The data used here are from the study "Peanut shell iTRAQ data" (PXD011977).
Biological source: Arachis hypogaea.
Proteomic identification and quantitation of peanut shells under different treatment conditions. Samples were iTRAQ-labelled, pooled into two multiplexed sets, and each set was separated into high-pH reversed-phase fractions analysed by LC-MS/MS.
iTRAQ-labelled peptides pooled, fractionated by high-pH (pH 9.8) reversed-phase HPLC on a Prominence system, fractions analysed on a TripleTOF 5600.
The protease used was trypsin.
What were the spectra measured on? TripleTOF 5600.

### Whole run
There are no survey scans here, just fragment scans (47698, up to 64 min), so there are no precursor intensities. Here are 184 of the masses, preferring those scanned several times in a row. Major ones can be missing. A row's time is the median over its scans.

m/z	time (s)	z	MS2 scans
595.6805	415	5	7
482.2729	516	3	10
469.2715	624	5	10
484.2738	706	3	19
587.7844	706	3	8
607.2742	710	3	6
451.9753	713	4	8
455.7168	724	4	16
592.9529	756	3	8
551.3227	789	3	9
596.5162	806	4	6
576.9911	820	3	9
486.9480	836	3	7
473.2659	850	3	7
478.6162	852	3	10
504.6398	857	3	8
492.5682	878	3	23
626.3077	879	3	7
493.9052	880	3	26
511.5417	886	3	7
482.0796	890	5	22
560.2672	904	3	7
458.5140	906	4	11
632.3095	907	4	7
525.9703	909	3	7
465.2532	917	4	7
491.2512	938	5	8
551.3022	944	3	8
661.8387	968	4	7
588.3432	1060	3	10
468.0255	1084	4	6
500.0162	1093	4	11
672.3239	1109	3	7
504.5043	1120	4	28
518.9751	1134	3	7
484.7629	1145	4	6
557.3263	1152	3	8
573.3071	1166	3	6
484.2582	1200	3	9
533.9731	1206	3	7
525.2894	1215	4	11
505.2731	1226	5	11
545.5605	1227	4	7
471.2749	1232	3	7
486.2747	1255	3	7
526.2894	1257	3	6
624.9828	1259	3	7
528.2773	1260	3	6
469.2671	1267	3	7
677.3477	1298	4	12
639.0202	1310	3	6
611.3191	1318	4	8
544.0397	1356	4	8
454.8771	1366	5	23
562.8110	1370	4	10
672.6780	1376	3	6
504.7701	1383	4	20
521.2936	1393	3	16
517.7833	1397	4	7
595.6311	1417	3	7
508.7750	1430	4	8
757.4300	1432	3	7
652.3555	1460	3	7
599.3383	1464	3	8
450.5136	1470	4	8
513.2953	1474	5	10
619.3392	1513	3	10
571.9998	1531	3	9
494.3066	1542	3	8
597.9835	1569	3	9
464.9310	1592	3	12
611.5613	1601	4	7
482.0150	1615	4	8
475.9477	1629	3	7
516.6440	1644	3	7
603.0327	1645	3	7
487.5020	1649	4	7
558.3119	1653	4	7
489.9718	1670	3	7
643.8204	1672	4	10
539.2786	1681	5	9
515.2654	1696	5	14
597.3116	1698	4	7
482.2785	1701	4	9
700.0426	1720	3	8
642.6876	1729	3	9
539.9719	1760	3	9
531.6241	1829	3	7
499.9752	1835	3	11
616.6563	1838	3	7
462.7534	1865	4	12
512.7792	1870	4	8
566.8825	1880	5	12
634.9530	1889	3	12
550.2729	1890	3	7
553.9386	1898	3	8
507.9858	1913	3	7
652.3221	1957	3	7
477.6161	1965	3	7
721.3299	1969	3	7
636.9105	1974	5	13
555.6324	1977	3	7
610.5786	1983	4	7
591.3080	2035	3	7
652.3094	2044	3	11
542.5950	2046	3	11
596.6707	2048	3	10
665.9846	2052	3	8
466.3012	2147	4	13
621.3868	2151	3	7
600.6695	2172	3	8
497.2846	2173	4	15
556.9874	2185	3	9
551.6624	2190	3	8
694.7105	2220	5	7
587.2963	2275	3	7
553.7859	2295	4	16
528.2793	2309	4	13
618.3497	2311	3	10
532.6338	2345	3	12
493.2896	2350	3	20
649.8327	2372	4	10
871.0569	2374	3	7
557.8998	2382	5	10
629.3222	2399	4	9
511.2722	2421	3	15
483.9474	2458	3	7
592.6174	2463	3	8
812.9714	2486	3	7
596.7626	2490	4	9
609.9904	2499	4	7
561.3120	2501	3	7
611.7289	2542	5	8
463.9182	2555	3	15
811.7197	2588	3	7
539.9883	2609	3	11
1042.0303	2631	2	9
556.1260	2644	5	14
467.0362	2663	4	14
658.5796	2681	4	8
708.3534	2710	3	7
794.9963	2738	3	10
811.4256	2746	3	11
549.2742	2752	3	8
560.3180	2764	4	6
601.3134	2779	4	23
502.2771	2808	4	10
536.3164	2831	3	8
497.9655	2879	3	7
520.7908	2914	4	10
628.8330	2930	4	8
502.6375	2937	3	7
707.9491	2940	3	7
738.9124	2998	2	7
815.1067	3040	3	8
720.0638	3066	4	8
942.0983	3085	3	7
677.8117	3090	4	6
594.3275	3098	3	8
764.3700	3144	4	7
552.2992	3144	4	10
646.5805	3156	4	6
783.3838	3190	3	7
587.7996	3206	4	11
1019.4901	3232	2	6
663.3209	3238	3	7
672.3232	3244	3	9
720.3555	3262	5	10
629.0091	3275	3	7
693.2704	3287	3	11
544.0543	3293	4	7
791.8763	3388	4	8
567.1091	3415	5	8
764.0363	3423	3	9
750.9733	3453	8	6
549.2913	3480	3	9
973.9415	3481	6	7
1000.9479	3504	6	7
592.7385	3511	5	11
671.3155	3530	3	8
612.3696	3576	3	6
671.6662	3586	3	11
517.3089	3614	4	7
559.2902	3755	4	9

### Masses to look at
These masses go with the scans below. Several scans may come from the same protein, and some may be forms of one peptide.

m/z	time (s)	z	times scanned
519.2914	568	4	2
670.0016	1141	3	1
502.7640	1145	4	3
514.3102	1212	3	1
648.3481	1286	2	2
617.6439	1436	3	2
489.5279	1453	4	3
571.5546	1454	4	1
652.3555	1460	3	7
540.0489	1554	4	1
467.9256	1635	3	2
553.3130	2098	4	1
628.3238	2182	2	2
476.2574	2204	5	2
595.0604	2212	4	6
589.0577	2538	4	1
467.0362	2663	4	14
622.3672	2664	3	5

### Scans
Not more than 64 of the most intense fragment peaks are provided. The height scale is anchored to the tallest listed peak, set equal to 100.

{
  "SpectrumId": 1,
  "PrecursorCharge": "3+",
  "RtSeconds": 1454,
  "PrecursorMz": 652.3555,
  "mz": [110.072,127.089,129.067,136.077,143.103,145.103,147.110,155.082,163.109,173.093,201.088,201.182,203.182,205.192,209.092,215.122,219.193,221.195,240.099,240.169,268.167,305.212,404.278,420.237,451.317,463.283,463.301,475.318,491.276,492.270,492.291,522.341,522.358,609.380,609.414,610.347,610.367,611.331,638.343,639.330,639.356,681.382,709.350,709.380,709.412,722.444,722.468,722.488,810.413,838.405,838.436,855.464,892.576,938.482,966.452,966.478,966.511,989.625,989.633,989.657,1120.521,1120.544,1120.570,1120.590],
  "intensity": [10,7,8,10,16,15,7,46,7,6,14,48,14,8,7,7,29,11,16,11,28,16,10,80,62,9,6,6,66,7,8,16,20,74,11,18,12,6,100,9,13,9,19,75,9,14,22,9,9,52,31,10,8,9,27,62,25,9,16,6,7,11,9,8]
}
Sequences that fit: {"[iTRAQ8plex]-DAFAEQPGLLSAK[iTRAQ8plex]": "99%"}
From: RRM domain-containing protein (Ahy_B10g105838, A0A444X8Y8)
Assigned peaks:
b3 638.343
b1 420.237
b4 709.380
y3 609.380
b2 491.276
y1 451.317
b6 966.478
internal-PG 155.082
b5 838.436
internal-PGL 268.167
y4 722.468
y2 522.358
a3 610.347
tag ion 305.212
y7 989.633
internal-AE 201.088
b3 M+1 639.356
a2 463.283
b8 1120.570
a4 681.382
a6 938.482
y6 892.576
internal-PG-CO 127.089
internal-AE-CO 173.093

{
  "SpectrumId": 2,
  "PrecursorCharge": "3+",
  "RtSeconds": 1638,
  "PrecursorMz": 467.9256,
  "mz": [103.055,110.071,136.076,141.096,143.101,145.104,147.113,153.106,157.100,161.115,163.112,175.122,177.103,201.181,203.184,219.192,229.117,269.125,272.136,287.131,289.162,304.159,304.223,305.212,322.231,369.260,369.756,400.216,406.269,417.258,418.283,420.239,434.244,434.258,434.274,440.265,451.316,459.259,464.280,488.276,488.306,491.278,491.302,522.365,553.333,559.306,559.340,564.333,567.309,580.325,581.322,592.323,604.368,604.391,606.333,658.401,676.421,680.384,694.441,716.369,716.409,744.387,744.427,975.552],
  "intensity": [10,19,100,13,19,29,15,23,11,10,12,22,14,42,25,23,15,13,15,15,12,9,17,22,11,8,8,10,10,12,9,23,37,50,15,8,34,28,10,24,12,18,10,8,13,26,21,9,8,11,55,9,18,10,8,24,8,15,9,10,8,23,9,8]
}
Sequences that fit: {"[iTRAQ8plex]-EFYVAAIER": "99%"}
From: Thioredoxin domain-containing protein (Ahy_B10g103343, A0A444X3Q7)
Assigned peaks:
immonium Y 136.076
b2 581.322
b1 434.258
y5 559.306
y4 488.276
y6 658.401
b3 744.387
tag ion 305.212
y1 175.122
y2-NH3 287.131
a2 553.333
y3 417.258
a1 406.269
y3-NH3 400.216
y2 304.159
a3 716.409

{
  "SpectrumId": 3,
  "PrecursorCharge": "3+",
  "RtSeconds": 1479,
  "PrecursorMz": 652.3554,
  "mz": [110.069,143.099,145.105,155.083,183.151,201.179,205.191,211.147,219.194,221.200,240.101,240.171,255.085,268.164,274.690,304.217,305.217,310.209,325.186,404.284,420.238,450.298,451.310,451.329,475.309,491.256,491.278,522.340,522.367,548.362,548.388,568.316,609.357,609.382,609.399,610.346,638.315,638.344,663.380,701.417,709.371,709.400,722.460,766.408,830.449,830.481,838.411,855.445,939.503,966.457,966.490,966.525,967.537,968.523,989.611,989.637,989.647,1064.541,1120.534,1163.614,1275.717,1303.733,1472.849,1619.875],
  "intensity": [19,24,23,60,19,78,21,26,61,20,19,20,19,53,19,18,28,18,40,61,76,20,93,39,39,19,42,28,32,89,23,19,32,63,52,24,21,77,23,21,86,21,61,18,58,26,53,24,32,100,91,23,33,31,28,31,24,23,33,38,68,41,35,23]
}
Same precursor as scan 1 and at about the same time. Recurring here: scan 1's b3, b4, b6, y1, y2, y3, y4 and y7.
Sequences that fit: {"[iTRAQ8plex]-DAFAEQPGLLSAK[iTRAQ8plex]": "99%"}
From: RRM domain-containing protein (Ahy_B10g105838, A0A444X8Y8)
Assigned peaks:
y1 451.310
b6 966.490
b4 709.371
b3 638.344
b1 420.238
y3 609.382
y4 722.460
b5 838.411
internal-PGL 268.164
b2 491.278
b8 1120.534
y2 522.367
y7 989.637
a3 610.346

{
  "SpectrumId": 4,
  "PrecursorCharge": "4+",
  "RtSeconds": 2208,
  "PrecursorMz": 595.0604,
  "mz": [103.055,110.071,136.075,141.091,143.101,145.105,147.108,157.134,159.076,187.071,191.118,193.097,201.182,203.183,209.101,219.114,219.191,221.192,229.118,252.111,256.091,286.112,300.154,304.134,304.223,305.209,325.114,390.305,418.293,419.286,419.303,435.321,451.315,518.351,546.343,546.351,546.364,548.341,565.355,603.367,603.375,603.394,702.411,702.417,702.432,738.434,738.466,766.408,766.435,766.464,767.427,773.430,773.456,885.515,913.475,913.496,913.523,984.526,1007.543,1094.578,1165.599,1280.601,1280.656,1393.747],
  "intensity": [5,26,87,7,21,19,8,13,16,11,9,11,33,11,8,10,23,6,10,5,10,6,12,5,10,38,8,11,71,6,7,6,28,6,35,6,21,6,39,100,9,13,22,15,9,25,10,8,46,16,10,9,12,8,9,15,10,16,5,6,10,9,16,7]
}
Sequences that fit: {"[iTRAQ8plex]-LQGYFAIDASSFAHNK[iTRAQ8plex]": "99%"}
From: Leucine-rich repeat-containing N-terminal plant-type domain-containing protein (Ahy_A03g010486, A0A445DM99)
Assigned peaks:
immonium Y 136.075
b1 418.293
b4 766.435
y2 565.355
tag ion 305.209
y1 451.315
immonium H 110.071
a4 738.434
internal-AS 159.076
y9 1280.656
b6 984.526
b5 913.496
y3 702.417
internal-AID 300.154
y4 773.456
internal-DA 187.071
a1 390.305
b4 M+1 767.427
internal-ID 229.118
internal-FA 219.114
y8 1165.599
internal-FA-CO 191.118
b3 603.375
a5 885.515
internal-AH 209.101
b1 M+1 419.303
y10 1393.747
y7 1094.578
b2 546.351
a2 518.351
y2-NH3 548.341
internal-HN 252.111
y6 1007.543

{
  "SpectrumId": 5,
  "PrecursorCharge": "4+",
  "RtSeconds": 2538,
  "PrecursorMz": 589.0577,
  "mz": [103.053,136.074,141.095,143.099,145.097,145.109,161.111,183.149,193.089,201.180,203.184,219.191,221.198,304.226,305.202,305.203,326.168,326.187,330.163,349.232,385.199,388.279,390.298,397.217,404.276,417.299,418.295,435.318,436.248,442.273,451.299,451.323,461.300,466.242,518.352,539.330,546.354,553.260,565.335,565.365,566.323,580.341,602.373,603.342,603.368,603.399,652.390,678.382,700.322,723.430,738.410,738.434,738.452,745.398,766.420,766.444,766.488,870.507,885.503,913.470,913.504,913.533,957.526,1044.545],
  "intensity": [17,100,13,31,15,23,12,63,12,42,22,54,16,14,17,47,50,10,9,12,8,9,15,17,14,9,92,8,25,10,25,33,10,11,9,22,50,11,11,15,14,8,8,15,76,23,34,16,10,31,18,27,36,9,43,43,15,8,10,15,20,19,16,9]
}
Sequences that fit: {"[iTRAQ8plex]-LQGYFPIDASSFASNK[iTRAQ8plex]": "99%"}
From: a variant or close relative of Leucine-rich repeat-containing N-terminal plant-type domain-containing protein (Ahy_A03g010486, A0A445DM99)
Assigned peaks:
immonium Y 136.074
b1 418.295
b3 603.368
internal-PID 326.168
b2 546.354
b4 766.444
y3 652.390
y1 451.323
y4 723.430
a4 738.434
b5 913.504
y6 957.526
a1 390.298
y2 565.365
a5 885.503
a2 518.352
y7 1044.545
y5 870.507

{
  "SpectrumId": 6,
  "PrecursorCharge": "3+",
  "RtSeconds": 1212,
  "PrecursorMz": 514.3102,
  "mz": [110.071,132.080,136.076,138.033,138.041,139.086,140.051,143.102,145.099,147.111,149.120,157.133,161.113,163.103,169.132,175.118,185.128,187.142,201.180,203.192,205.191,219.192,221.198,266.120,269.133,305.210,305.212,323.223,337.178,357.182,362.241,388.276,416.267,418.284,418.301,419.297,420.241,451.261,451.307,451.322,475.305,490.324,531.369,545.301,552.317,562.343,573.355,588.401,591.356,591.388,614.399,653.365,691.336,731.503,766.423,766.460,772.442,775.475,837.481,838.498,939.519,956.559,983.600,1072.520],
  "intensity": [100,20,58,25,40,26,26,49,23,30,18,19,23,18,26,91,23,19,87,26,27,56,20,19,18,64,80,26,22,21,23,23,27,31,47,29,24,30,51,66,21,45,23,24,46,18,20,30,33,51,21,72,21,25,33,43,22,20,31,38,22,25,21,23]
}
Sequences that fit: {"K[iTRAQ8plex]GTIALTTYLR": "95%"}
From: 60S ribosomal protein (Ahy_B06g080446, A0A444YI37)
Assigned peaks:
y1 175.118
tag ion 305.212
y5 653.365
immonium Y 136.076
b3 591.388
y4 552.317
b2 490.324
y6 766.460
y7 837.481
y3 451.261
b5 775.475
b3-H2O 573.355

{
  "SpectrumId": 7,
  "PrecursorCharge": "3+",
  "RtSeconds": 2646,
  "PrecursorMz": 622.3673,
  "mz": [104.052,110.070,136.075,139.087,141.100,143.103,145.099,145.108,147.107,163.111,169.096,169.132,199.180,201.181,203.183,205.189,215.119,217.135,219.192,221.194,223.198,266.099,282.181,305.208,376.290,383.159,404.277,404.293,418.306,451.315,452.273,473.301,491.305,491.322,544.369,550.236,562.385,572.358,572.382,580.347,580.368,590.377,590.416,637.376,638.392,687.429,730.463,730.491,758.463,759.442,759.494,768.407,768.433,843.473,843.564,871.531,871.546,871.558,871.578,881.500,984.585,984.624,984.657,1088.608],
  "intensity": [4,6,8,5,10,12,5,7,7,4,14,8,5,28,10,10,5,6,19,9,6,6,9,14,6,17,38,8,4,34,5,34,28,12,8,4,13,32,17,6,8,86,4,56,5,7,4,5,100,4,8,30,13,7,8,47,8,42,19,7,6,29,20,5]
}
Sequences that fit: {"[iTRAQ8plex]-VSVPALLIMGEK[iTRAQ8plex]": "99%"}
From: AB hydrolase-1 domain-containing protein (Ahy_B03g066876, A0A445A5E1)
Assigned peaks:
b5 758.463
b3 590.377
y3 637.376
b6 871.558
b1 404.277
b2-H2O 473.301
y1 451.315
b3-H2O 572.358
y4 768.407
b7 984.624
b2 491.305
internal-PA 169.096
tag ion 305.208
a3 562.385
internal-PA-CO 141.100
internal-PAL 282.181
y2 580.368
a6 843.564
b4 687.429
y5 881.500
a1 376.290
y9(2+) 638.392
immonium M 104.052
a5 730.463

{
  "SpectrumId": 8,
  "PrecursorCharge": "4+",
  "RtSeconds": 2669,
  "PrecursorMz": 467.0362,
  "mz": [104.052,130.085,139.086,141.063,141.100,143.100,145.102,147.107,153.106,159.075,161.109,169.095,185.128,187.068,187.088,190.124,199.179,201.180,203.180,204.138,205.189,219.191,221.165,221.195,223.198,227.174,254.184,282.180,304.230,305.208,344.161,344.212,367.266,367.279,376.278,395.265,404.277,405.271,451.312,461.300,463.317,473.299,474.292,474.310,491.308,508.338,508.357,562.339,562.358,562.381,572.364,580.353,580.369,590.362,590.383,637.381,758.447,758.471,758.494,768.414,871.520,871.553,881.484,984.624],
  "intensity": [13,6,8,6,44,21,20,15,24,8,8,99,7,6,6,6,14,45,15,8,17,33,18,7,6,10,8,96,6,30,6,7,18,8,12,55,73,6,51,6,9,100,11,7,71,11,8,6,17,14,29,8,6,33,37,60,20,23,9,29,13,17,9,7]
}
The same neutral mass as scan 7, in a different charge state and at about the same time. Shared peaks include that scan's b5, b6, b7, y1, y2, y3, y4 and y5.
Sequences that fit: {"[iTRAQ8plex]-VSVPALLIMGEK[iTRAQ8plex]": "99%"}
From: AB hydrolase-1 domain-containing protein (Ahy_B03g066876, A0A445A5E1)
Assigned peaks:
b2-H2O 473.299
internal-PA 169.095
y2-NH3(2+) 282.180
b1 404.277
b2 491.308
y3 637.381
internal-PALL 395.265
y1 451.312
internal-PA-CO 141.100
b3 590.383
tag ion 305.208
b3-H2O 572.364
y4 768.414
b5 758.471
y2-H2O 562.358
b6 871.553
internal-LL-CO 199.179
a3 562.381
immonium M 104.052
a1 376.278
internal-PALLI 508.338
internal-LL 227.174
y5 881.484
a2 463.317
internal-GE-CO 159.075
internal-AL 185.128
b2-H2O M+1 474.310
b7 984.624
internal-GE 187.068
y2 580.369

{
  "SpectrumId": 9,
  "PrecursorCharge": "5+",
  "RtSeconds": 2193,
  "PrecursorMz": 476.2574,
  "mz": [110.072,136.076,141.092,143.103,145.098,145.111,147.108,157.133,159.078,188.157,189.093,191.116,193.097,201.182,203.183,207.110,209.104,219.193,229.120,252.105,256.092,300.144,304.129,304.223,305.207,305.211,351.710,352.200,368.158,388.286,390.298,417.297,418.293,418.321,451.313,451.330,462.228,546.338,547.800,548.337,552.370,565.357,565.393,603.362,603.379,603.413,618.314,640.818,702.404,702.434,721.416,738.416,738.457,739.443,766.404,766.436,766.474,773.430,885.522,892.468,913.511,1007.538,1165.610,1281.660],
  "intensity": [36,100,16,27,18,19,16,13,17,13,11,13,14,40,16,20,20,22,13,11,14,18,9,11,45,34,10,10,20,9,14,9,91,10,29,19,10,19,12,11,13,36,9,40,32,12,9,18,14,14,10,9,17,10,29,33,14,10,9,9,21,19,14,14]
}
The same neutral mass as scan 4, in a different charge state and at about the same time. Shared peaks include that scan's b3, b4, b5, y1, y2, y3, y6 and y8.
Sequences that fit: {"[iTRAQ8plex]-LQGYFAIDASSFAHNK[iTRAQ8plex]": "99%"}
From: Leucine-rich repeat-containing N-terminal plant-type domain-containing protein (Ahy_A03g010486, A0A445DM99)
Assigned peaks:
immonium Y 136.076
b1 418.293
y2 565.357
immonium H 110.072
tag ion 305.211
b4 766.436
b3 603.379
y1 451.313
b5 913.511
internal-GYF 368.158
internal-AH 209.104
b2 546.338
y6 1007.538
y9(2+) 640.818
internal-AS 159.078
y3 702.434
a1 390.298
y8 1165.610
internal-ID 229.120
y7(2+) 547.800
internal-HN 252.105
y2-NH3 548.337
y3(2+) 351.710
y4 773.430

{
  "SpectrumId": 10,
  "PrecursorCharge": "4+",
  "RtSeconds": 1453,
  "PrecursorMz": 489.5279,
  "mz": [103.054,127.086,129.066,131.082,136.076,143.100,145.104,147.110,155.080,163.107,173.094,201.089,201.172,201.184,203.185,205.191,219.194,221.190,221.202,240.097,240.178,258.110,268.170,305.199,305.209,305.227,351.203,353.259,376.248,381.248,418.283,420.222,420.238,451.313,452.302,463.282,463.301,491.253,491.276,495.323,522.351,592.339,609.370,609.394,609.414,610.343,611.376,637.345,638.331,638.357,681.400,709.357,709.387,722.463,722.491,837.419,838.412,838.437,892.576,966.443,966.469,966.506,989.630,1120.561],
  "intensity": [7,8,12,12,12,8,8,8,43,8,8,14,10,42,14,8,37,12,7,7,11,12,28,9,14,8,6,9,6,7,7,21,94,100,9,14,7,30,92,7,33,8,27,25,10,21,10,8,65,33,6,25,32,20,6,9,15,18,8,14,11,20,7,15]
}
Same neutral mass as scan 1, at another charge and at about the same time. Recurring here: that scan's b6, b8, y1, y2, y3, y4, y6 and y7.
Sequences that fit: {"[iTRAQ8plex]-DAFAEQPGLLSAK[iTRAQ8plex]": "99%"}
From: RRM domain-containing protein (Ahy_B10g105838, A0A444X8Y8)
Assigned peaks:
y1 451.313
b1 420.238
b2 491.276
internal-PG 155.080
y2 522.351
b3 638.357
b4 709.387
internal-PGL 268.170
y3 609.394
a3 610.343
y4 722.463
b5 838.437
b8 1120.561
a2 463.282
internal-AE 201.089
tag ion 305.209
internal-EQ 258.110
b6 966.469
y3(2+) 305.199
y6 892.576
internal-PG-CO 127.086
internal-AE-CO 173.094
y3-NH3 592.339
internal-EQ-H2O 240.097
y5(2+) 418.283
y7 989.630
y7(2+) 495.323
internal-PGLL 381.248

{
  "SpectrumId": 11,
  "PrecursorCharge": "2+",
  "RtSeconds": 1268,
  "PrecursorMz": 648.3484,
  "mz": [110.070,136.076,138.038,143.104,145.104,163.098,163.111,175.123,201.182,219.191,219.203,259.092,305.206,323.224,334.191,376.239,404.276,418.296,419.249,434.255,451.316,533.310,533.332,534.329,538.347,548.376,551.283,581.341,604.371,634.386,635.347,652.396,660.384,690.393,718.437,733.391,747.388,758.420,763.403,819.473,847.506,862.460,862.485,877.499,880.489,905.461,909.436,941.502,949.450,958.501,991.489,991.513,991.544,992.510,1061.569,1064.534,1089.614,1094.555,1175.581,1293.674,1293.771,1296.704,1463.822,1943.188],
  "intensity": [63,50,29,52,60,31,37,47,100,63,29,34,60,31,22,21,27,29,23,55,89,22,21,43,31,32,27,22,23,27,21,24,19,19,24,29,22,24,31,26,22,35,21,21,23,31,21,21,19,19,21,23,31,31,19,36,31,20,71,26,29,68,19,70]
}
Sequences that fit: {"[iTRAQ8plex]-EVAEFIQR": "85%", "[iTRAQ8plex]-EVAEFLQR": "5%"}
The sequence fits with Ile and with Leu.
From: Aminotransferase class I/classII large domain-containing protein (Ahy_A05g025185, A0A444Z767)
Assigned peaks (top candidate):
b1 434.255
y1 175.123
b5-H2O 862.460
y6 763.403
b4 733.391
b3 604.371
b5 880.489
b2 533.332
y7 862.485

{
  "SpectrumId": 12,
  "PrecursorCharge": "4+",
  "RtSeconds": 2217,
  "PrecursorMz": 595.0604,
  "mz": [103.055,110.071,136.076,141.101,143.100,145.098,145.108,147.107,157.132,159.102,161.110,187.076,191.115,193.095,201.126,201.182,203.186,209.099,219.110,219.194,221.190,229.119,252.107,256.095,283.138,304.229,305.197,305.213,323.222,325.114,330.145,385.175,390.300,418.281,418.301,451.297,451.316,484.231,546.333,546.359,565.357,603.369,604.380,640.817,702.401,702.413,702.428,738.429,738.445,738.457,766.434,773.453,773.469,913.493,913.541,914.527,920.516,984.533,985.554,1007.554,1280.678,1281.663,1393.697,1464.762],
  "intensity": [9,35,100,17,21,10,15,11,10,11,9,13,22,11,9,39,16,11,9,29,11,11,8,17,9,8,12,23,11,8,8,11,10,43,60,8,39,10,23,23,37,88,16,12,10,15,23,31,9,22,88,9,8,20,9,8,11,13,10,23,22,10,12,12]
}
Same precursor as scan 4 and at about the same time. Shared peaks include scan 4's b4, b5, b6, y1, y2, y3, y4 and y6.
Sequences that fit: {"[iTRAQ8plex]-LQGYFAIDASSFAHNK[iTRAQ8plex]": "99%"}
From: Leucine-rich repeat-containing N-terminal plant-type domain-containing protein (Ahy_A03g010486, A0A445DM99)
Assigned peaks:
immonium Y 136.076
b3 603.369
b4 766.434
b1 418.301
y1 451.316
y2 565.357
immonium H 110.071
b2 546.359
tag ion 305.213
y6 1007.554
internal-FA-CO 191.115
b5 913.493
b3 M+1 604.380
y3 702.413
b6 984.533
y9(2+) 640.817
y10 1393.697
y11 1464.762
internal-AH 209.099
y5 920.516
internal-ID 229.119
a1 390.300
internal-FA 219.110
y4 773.453
a4 738.445
internal-HN 252.107

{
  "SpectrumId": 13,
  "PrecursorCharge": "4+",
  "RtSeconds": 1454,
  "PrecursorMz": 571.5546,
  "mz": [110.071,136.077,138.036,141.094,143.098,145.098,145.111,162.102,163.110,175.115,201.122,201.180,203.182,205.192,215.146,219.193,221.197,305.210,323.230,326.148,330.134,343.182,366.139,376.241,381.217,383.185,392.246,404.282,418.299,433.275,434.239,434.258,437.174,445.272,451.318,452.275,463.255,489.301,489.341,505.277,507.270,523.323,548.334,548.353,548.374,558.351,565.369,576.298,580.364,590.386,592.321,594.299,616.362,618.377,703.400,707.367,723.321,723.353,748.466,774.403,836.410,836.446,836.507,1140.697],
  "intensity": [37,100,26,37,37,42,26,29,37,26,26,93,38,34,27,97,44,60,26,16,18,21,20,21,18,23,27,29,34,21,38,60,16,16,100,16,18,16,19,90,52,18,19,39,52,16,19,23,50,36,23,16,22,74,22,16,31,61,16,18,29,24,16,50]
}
Sequences that fit: {"[iTRAQ8plex]-SDSELLGPNNQYLPK[iTRAQ8plex]": "99%"}
From: Mitogen-activated protein kinase (Ahy_B03g061716, A0A444ZRX3)
Assigned peaks:
immonium Y 136.077
y1 451.318
b4 723.353
tag ion 305.210
b2 507.270
y2 548.374
b1 392.246
b5 836.446
b3-H2O 576.298
internal-PNN 326.148
b3 594.299

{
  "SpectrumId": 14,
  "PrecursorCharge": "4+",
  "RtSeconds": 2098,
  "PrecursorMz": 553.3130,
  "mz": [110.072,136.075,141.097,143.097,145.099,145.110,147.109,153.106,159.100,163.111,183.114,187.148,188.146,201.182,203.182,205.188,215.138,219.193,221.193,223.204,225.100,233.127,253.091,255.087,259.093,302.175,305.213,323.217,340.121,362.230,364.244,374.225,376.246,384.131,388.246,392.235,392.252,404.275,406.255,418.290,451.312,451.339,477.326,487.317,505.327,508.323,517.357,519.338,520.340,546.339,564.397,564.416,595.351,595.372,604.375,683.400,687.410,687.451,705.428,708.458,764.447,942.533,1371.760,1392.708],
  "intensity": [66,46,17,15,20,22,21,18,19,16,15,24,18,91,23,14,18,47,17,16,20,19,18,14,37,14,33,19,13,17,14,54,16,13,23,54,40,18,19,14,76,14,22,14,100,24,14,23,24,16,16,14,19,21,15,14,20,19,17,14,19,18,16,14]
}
Sequences that fit: {"[iTRAQ8plex]-SLVTLTLSHNMLSGK[iTRAQ8plex] as its M+1 isotope": "55%", "[iTRAQ8plex]-SLVTLTLSHN[Deamidated]MLSGK[iTRAQ8plex]": "30%"}
A deamidated peptide is hard to tell from a heavier isotope of the unmodified one.
From: Leucine-rich repeat-containing N-terminal plant-type domain-containing protein (Ahy_A03g010486, A0A445DM99)
Assigned peaks (top candidate):
b2 505.327
y1 451.312
immonium H 110.072
b1 392.252
tag ion 305.213
y2 508.323
a2 477.326
y3 595.372
b4-H2O 687.451
b4 705.428
b3 604.375
b2-H2O 487.317
a1 364.244
y4 708.458

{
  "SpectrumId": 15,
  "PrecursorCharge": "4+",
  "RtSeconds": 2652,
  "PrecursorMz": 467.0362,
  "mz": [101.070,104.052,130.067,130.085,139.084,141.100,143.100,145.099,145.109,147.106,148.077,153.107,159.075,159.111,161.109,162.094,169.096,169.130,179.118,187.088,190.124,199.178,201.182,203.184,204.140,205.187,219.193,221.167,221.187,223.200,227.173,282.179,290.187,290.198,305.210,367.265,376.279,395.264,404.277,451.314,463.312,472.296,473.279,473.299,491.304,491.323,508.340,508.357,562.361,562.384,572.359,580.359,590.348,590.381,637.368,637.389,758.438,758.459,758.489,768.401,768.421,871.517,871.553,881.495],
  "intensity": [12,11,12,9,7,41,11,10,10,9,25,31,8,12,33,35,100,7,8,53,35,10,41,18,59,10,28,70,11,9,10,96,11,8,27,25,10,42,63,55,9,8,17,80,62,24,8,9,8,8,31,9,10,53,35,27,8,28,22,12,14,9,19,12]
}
Same precursor as scan 8 and at about the same time. Recurring here: that scan's b3, b5, b6, y1, y2, y3, y4 and y5.
Sequences that fit: {"[iTRAQ8plex]-VSVPALLIMGEK[iTRAQ8plex]": "99%"}
From: AB hydrolase-1 domain-containing protein (Ahy_B03g066876, A0A445A5E1)
Assigned peaks:
internal-PAL 282.179
b2-H2O 473.299
b1 404.277
b2 491.304
y1 451.314
b3 590.381
internal-PALL 395.264
b3-H2O 572.359
b5 758.459
tag ion 305.210
y3 637.389
b6 871.553
y4 768.421
y5 881.495
immonium M 104.052
a1 376.279
a2 463.312
y2 580.359
internal-PALLI 508.340
y2-H2O 562.361
a3 562.384

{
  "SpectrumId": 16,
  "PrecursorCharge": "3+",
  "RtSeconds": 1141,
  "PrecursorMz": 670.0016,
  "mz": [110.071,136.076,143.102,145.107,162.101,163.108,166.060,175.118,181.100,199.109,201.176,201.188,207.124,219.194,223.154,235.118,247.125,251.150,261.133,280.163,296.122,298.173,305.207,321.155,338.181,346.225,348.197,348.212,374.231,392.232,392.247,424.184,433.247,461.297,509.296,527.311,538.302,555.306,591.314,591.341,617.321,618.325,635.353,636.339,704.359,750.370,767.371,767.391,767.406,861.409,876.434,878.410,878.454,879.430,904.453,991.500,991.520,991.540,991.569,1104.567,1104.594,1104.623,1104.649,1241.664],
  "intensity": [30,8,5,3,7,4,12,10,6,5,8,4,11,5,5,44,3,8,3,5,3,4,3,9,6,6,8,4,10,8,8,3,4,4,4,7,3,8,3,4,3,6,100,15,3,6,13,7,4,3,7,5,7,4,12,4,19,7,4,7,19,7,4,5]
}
Sequences that fit: {"[iTRAQ8plex]-SYDPHLIQDPTVYR": "99%"}
From: Cyanate hydratase (CYN, A0A445C6Z5)
Assigned peaks:
y5 635.353
internal-PH 235.118
immonium H 110.071
y8 991.520
y9 1104.594
b5 904.453
internal-PH-CO 207.124
y1 175.118
y2-NH3 321.155
internal-HL 251.150
b2 555.306
immonium Y 136.076
b1 392.247
a2 527.311
y7 878.454
b4 767.391
y2 338.181
internal-PT-H2O 181.100
y5-NH3 618.325
y6 750.370
internal-HL-CO 223.154
y10 1241.664
internal-PTV-H2O 280.163
internal-PT 199.109
internal-PTV 298.173
y7-NH3 861.409
y5-H2O 617.321
y4 538.302
y4-NH3(2+) 261.133

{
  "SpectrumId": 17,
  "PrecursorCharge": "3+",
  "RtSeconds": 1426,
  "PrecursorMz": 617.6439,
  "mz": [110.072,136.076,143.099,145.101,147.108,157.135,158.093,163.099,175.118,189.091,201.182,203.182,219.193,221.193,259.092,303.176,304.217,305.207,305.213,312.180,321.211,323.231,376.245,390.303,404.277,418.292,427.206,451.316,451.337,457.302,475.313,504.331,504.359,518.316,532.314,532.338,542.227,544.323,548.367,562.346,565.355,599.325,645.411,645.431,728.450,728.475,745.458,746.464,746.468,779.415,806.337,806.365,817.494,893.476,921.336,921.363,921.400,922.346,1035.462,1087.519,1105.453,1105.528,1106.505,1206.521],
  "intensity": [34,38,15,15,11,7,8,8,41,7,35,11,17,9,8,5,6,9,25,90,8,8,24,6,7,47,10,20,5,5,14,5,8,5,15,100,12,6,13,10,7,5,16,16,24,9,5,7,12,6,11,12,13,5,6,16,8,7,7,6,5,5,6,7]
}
Sequences that fit: {"[iTRAQ8plex]-LNITAIDTYDDHR": "99%"}
From: 3-phosphoshikimate 1-carboxyvinyltransferase (Ahy_A02g006334, A0A445E9D3)
Assigned peaks:
b2 532.338
y2 312.180
b1 418.292
y1 175.118
immonium Y 136.076
immonium H 110.072
tag ion 305.213
b4-H2O 728.450
y7 921.363
b3 645.431
b5 817.494
y4 542.227
b4 746.468
y6 806.337
y3 427.206
y1-NH3 158.093
y10 1206.521
a1 390.303
a2 504.331
y9 1105.453

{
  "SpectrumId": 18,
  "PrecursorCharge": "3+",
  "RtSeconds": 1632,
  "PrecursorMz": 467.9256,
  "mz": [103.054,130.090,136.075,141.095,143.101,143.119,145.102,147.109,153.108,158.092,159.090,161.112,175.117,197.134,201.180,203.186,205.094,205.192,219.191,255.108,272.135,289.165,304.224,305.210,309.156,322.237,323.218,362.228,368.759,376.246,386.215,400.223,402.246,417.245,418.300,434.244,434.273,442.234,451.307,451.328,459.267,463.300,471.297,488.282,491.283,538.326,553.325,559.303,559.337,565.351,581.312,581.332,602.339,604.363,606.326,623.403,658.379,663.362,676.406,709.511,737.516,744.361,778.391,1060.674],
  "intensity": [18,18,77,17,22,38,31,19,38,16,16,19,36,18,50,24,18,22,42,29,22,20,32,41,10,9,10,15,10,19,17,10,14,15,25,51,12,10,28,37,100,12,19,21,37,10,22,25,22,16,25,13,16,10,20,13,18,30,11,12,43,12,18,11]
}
Same precursor as scan 2 and at about the same time. Recurring here: scan 2's b2, y1, y4 and y5.
Sequences that fit: {"[iTRAQ8plex]-EFYVAAIER": "99%"}
From: Thioredoxin domain-containing protein (Ahy_B10g103343, A0A444X3Q7)
Assigned peaks:
immonium Y 136.075
b1 434.244
tag ion 305.210
y1 175.117
y5 559.303
a2 553.325
y4 488.282
y6 658.379
y1-NH3 158.092
y3 417.245
b2 581.332
b3 744.361
y3-NH3 400.223

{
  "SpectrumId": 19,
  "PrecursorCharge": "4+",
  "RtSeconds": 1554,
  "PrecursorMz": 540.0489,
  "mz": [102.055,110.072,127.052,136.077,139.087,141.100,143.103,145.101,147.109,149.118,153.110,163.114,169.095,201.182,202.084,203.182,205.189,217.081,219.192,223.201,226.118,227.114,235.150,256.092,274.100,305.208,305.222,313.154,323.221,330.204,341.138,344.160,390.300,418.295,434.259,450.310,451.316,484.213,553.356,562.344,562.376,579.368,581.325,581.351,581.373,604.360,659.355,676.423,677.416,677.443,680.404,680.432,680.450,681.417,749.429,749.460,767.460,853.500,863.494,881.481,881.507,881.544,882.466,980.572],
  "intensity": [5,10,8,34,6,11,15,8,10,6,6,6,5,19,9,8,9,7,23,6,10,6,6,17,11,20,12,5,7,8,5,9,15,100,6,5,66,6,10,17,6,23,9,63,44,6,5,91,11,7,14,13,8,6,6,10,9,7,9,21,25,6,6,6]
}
Sequences that fit: {"[iTRAQ8plex]-IYVSNVGSELDPQK[iTRAQ8plex]": "99%"}
From: RRM domain-containing protein (Ahy_B06g083775, A0A444YQM0)
Assigned peaks:
b1 418.295
y3 676.423
y1 451.316
b2 581.351
immonium Y 136.077
b5 881.507
y2 579.368
tag ion 305.208
internal-GSE-H2O 256.092
y2-NH3 562.344
a1 390.300
b3 680.432
y3 M+1 677.416
internal-GSE 274.100
b4-H2O 749.460
internal-PQ 226.118
a2 553.356
internal-SN 202.084
b5-H2O 863.494
b4 767.460
y3-NH3(2+) 330.204
internal-SE 217.081
a5 853.500
b6 980.572
immonium E 102.055
internal-DPQ 341.138

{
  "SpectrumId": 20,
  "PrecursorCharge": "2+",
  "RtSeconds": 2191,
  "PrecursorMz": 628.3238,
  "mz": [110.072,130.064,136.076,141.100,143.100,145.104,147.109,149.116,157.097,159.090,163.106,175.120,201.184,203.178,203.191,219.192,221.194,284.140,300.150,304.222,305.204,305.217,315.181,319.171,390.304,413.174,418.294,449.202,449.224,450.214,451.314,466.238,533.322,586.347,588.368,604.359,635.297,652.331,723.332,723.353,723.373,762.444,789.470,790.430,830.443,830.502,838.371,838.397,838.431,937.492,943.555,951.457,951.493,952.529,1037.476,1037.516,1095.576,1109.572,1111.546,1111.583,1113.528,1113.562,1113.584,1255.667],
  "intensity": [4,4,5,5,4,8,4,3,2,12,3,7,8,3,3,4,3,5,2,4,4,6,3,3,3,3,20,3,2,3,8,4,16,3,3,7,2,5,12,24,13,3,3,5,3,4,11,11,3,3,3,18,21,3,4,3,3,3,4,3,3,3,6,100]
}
Sequences that fit: {"[iTRAQ8plex]-IDAWFGSR": "99%"}
From: Large ribosomal subunit protein uL6 alpha-beta domain-containing protein (Ahy_A04g020925, A0A445DIT9)
Assigned peaks:
parent 1255.667
y6 723.353
b1 418.294
b2 533.322
immonium W 159.090
y7 838.397
y1 175.120
b3 604.359
tag ion 305.217
b4 790.430
y5 652.331
y4 466.238
a1 390.304
y3 319.171
b3-H2O 586.347
b5 937.492
a4 762.444
y5-NH3 635.297
y4-NH3 449.224

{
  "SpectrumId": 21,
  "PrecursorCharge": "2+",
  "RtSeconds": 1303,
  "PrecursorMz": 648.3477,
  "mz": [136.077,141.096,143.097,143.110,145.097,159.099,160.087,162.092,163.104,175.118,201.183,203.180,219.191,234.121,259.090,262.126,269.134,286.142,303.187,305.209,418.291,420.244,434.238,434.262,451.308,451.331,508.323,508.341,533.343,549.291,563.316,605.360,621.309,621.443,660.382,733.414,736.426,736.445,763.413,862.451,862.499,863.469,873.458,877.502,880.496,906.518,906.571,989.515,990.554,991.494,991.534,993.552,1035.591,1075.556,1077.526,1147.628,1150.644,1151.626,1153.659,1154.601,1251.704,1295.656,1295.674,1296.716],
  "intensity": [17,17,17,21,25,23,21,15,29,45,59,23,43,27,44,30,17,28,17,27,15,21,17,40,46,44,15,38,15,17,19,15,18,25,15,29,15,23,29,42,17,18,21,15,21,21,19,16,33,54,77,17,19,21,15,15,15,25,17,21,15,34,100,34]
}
Same precursor as scan 11. Recurring here: scan 11's b1, b2, b5, y1, y6 and y7.
Sequences that fit: {"[iTRAQ8plex]-EVAEFIQR": "90%", "[iTRAQ8plex]-EVAEFLQR": "5%"}
The sequence fits with Ile and with Leu.
From: Aminotransferase class I/classII large domain-containing protein (Ahy_A05g025185, A0A444Z767)
Assigned peaks (top candidate):
y1 175.118
b5-H2O 862.451
b1 434.262
y6 763.413
b4 733.414
y2-NH3 286.142
b5 880.496
y4 563.316
b5-H2O M+1 863.469
y7 862.499
y2 303.187
b6 993.552
b2 533.343

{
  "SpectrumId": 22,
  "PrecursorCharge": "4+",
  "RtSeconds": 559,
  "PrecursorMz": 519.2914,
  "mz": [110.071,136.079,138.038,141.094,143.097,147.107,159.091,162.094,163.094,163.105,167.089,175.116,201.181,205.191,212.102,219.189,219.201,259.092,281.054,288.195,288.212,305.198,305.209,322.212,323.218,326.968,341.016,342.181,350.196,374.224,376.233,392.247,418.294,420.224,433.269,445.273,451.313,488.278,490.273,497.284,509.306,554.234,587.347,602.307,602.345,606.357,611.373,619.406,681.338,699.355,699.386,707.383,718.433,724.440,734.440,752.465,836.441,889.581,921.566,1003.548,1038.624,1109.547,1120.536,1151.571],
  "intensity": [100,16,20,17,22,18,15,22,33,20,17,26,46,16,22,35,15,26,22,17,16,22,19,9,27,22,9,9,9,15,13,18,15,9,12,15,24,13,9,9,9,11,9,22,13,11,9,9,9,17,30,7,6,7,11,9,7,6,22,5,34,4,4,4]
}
Sequences that fit: {"[iTRAQ8plex]-SK[iTRAQ8plex]VDLSHPNAELR": "99%"}
From: Glycerol-3-phosphate acyltransferase RAM2 (Ahy_B09g098433, A0A444XR76)
Assigned peaks:
immonium H 110.071
b4 1038.624
y6 699.386
y1 175.116
y5 602.307
tag ion 305.209
b1 392.247
y2 288.195
y4 488.278
y6(2+) 350.196
y6-H2O 681.338
b6-NH3(2+) 611.373
y7 836.441
y10 1151.571

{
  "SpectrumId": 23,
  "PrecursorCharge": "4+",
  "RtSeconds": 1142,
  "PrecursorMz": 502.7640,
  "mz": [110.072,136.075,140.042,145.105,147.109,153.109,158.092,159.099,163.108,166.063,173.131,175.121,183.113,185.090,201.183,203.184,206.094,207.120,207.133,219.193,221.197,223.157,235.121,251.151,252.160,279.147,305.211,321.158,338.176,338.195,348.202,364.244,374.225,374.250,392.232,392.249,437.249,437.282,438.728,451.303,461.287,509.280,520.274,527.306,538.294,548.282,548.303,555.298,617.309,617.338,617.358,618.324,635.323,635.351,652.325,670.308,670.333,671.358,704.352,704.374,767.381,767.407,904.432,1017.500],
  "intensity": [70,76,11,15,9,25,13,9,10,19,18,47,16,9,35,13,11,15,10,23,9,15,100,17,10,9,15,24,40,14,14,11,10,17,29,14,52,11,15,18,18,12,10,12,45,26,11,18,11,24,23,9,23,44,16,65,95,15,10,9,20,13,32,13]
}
Same neutral mass as scan 16, in a different charge state and at about the same time. Shared peaks include scan 16's b1, b2, b4, b5, y1, y2, y4 and y5.
Sequences that fit: {"[iTRAQ8plex]-SYDPHLIQDPTVYR": "99%"}
From: Cyanate hydratase (CYN, A0A445C6Z5)
Assigned peaks:
internal-PH 235.121
b3 670.333
immonium Y 136.075
immonium H 110.072
y3 437.249
y1 175.121
y4 538.294
y5 635.351
y2 338.176
b5 904.432
y5-H2O 617.338
y2-NH3 321.158
b4 767.381
internal-PHLI 461.287
b2 555.298
internal-HL 251.151
b3-H2O 652.325
internal-PH-CO 207.120
internal-HL-CO 223.157
tag ion 305.211
internal-PHL 348.202
b1 392.249
y1-NH3 158.092
b6 1017.500
a2 527.306
b6(2+) 509.280
a1 364.244
y4-H2O 520.274
y5-NH3 618.324
internal-PHLIQD 704.374

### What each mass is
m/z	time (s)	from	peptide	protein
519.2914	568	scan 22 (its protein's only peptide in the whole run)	[iTRAQ8plex]-SK[iTRAQ8plex]VDLSHPNAELR	Glycerol-3-phosphate acyltransferase RAM2 (A0A444XR76) (rests on one peptide)
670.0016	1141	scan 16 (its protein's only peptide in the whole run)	[iTRAQ8plex]-SYDPHLIQDPTVYR	CYN (rests on one peptide)
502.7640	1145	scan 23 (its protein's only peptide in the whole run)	[iTRAQ8plex]-SYDPHLIQDPTVYR	CYN (rests on one peptide)
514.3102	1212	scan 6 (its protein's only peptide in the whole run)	K[iTRAQ8plex]GTIALTTYLR	60S ribosomal protein (A0A444YI37) (rests on one peptide)
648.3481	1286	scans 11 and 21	[iTRAQ8plex]-EVAEFIQR	Aminotransferase class I/classII large domain-containing protein (A0A444Z767)
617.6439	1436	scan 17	[iTRAQ8plex]-LNITAIDTYDDHR	3-phosphoshikimate 1-carboxyvinyltransferase (A0A445E9D3)
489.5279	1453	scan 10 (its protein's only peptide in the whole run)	[iTRAQ8plex]-DAFAEQPGLLSAK[iTRAQ8plex]	RRM domain-containing protein (A0A444X8Y8) (rests on one peptide)
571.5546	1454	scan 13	[iTRAQ8plex]-SDSELLGPNNQYLPK[iTRAQ8plex]	Mitogen-activated protein kinase (A0A444ZRX3)
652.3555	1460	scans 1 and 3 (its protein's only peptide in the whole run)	[iTRAQ8plex]-DAFAEQPGLLSAK[iTRAQ8plex]	RRM domain-containing protein (A0A444X8Y8) (rests on one peptide)
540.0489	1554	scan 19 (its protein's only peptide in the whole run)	[iTRAQ8plex]-IYVSNVGSELDPQK[iTRAQ8plex]	RRM domain-containing protein (A0A444YQM0) (rests on one peptide)
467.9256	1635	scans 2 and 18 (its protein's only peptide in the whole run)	[iTRAQ8plex]-EFYVAAIER	Thioredoxin domain-containing protein (A0A444X3Q7) (rests on one peptide)
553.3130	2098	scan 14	[iTRAQ8plex]-SLVTLTLSHNMLSGK[iTRAQ8plex] as its M+1 isotope (uncertain)	Leucine-rich repeat-containing N-terminal plant-type domain-containing protein (A0A445DM99)
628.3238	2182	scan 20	[iTRAQ8plex]-IDAWFGSR	Large ribosomal subunit protein uL6 alpha-beta domain-containing protein (A0A445DIT9)
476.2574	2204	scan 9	[iTRAQ8plex]-LQGYFAIDASSFAHNK[iTRAQ8plex]	Leucine-rich repeat-containing N-terminal plant-type domain-containing protein (A0A445DM99)
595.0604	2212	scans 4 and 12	[iTRAQ8plex]-LQGYFAIDASSFAHNK[iTRAQ8plex]	Leucine-rich repeat-containing N-terminal plant-type domain-containing protein (A0A445DM99)
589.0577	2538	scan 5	[iTRAQ8plex]-LQGYFPIDASSFASNK[iTRAQ8plex]	a variant or close relative of Leucine-rich repeat-containing N-terminal plant-type domain-containing protein (A0A445DM99)
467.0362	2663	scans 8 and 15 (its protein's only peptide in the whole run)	[iTRAQ8plex]-VSVPALLIMGEK[iTRAQ8plex]	AB hydrolase-1 domain-containing protein (A0A445A5E1) (rests on one peptide)
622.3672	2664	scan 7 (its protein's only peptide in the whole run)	[iTRAQ8plex]-VSVPALLIMGEK[iTRAQ8plex]	AB hydrolase-1 domain-containing protein (A0A445A5E1) (rests on one peptide)

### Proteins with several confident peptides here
- Scans 4, 5, 9, 12 and 14: 3 peptides of Leucine-rich repeat-containing N-terminal plant-type domain-containing protein (Ahy_A03g010486, A0A445DM99) or of its close relatives.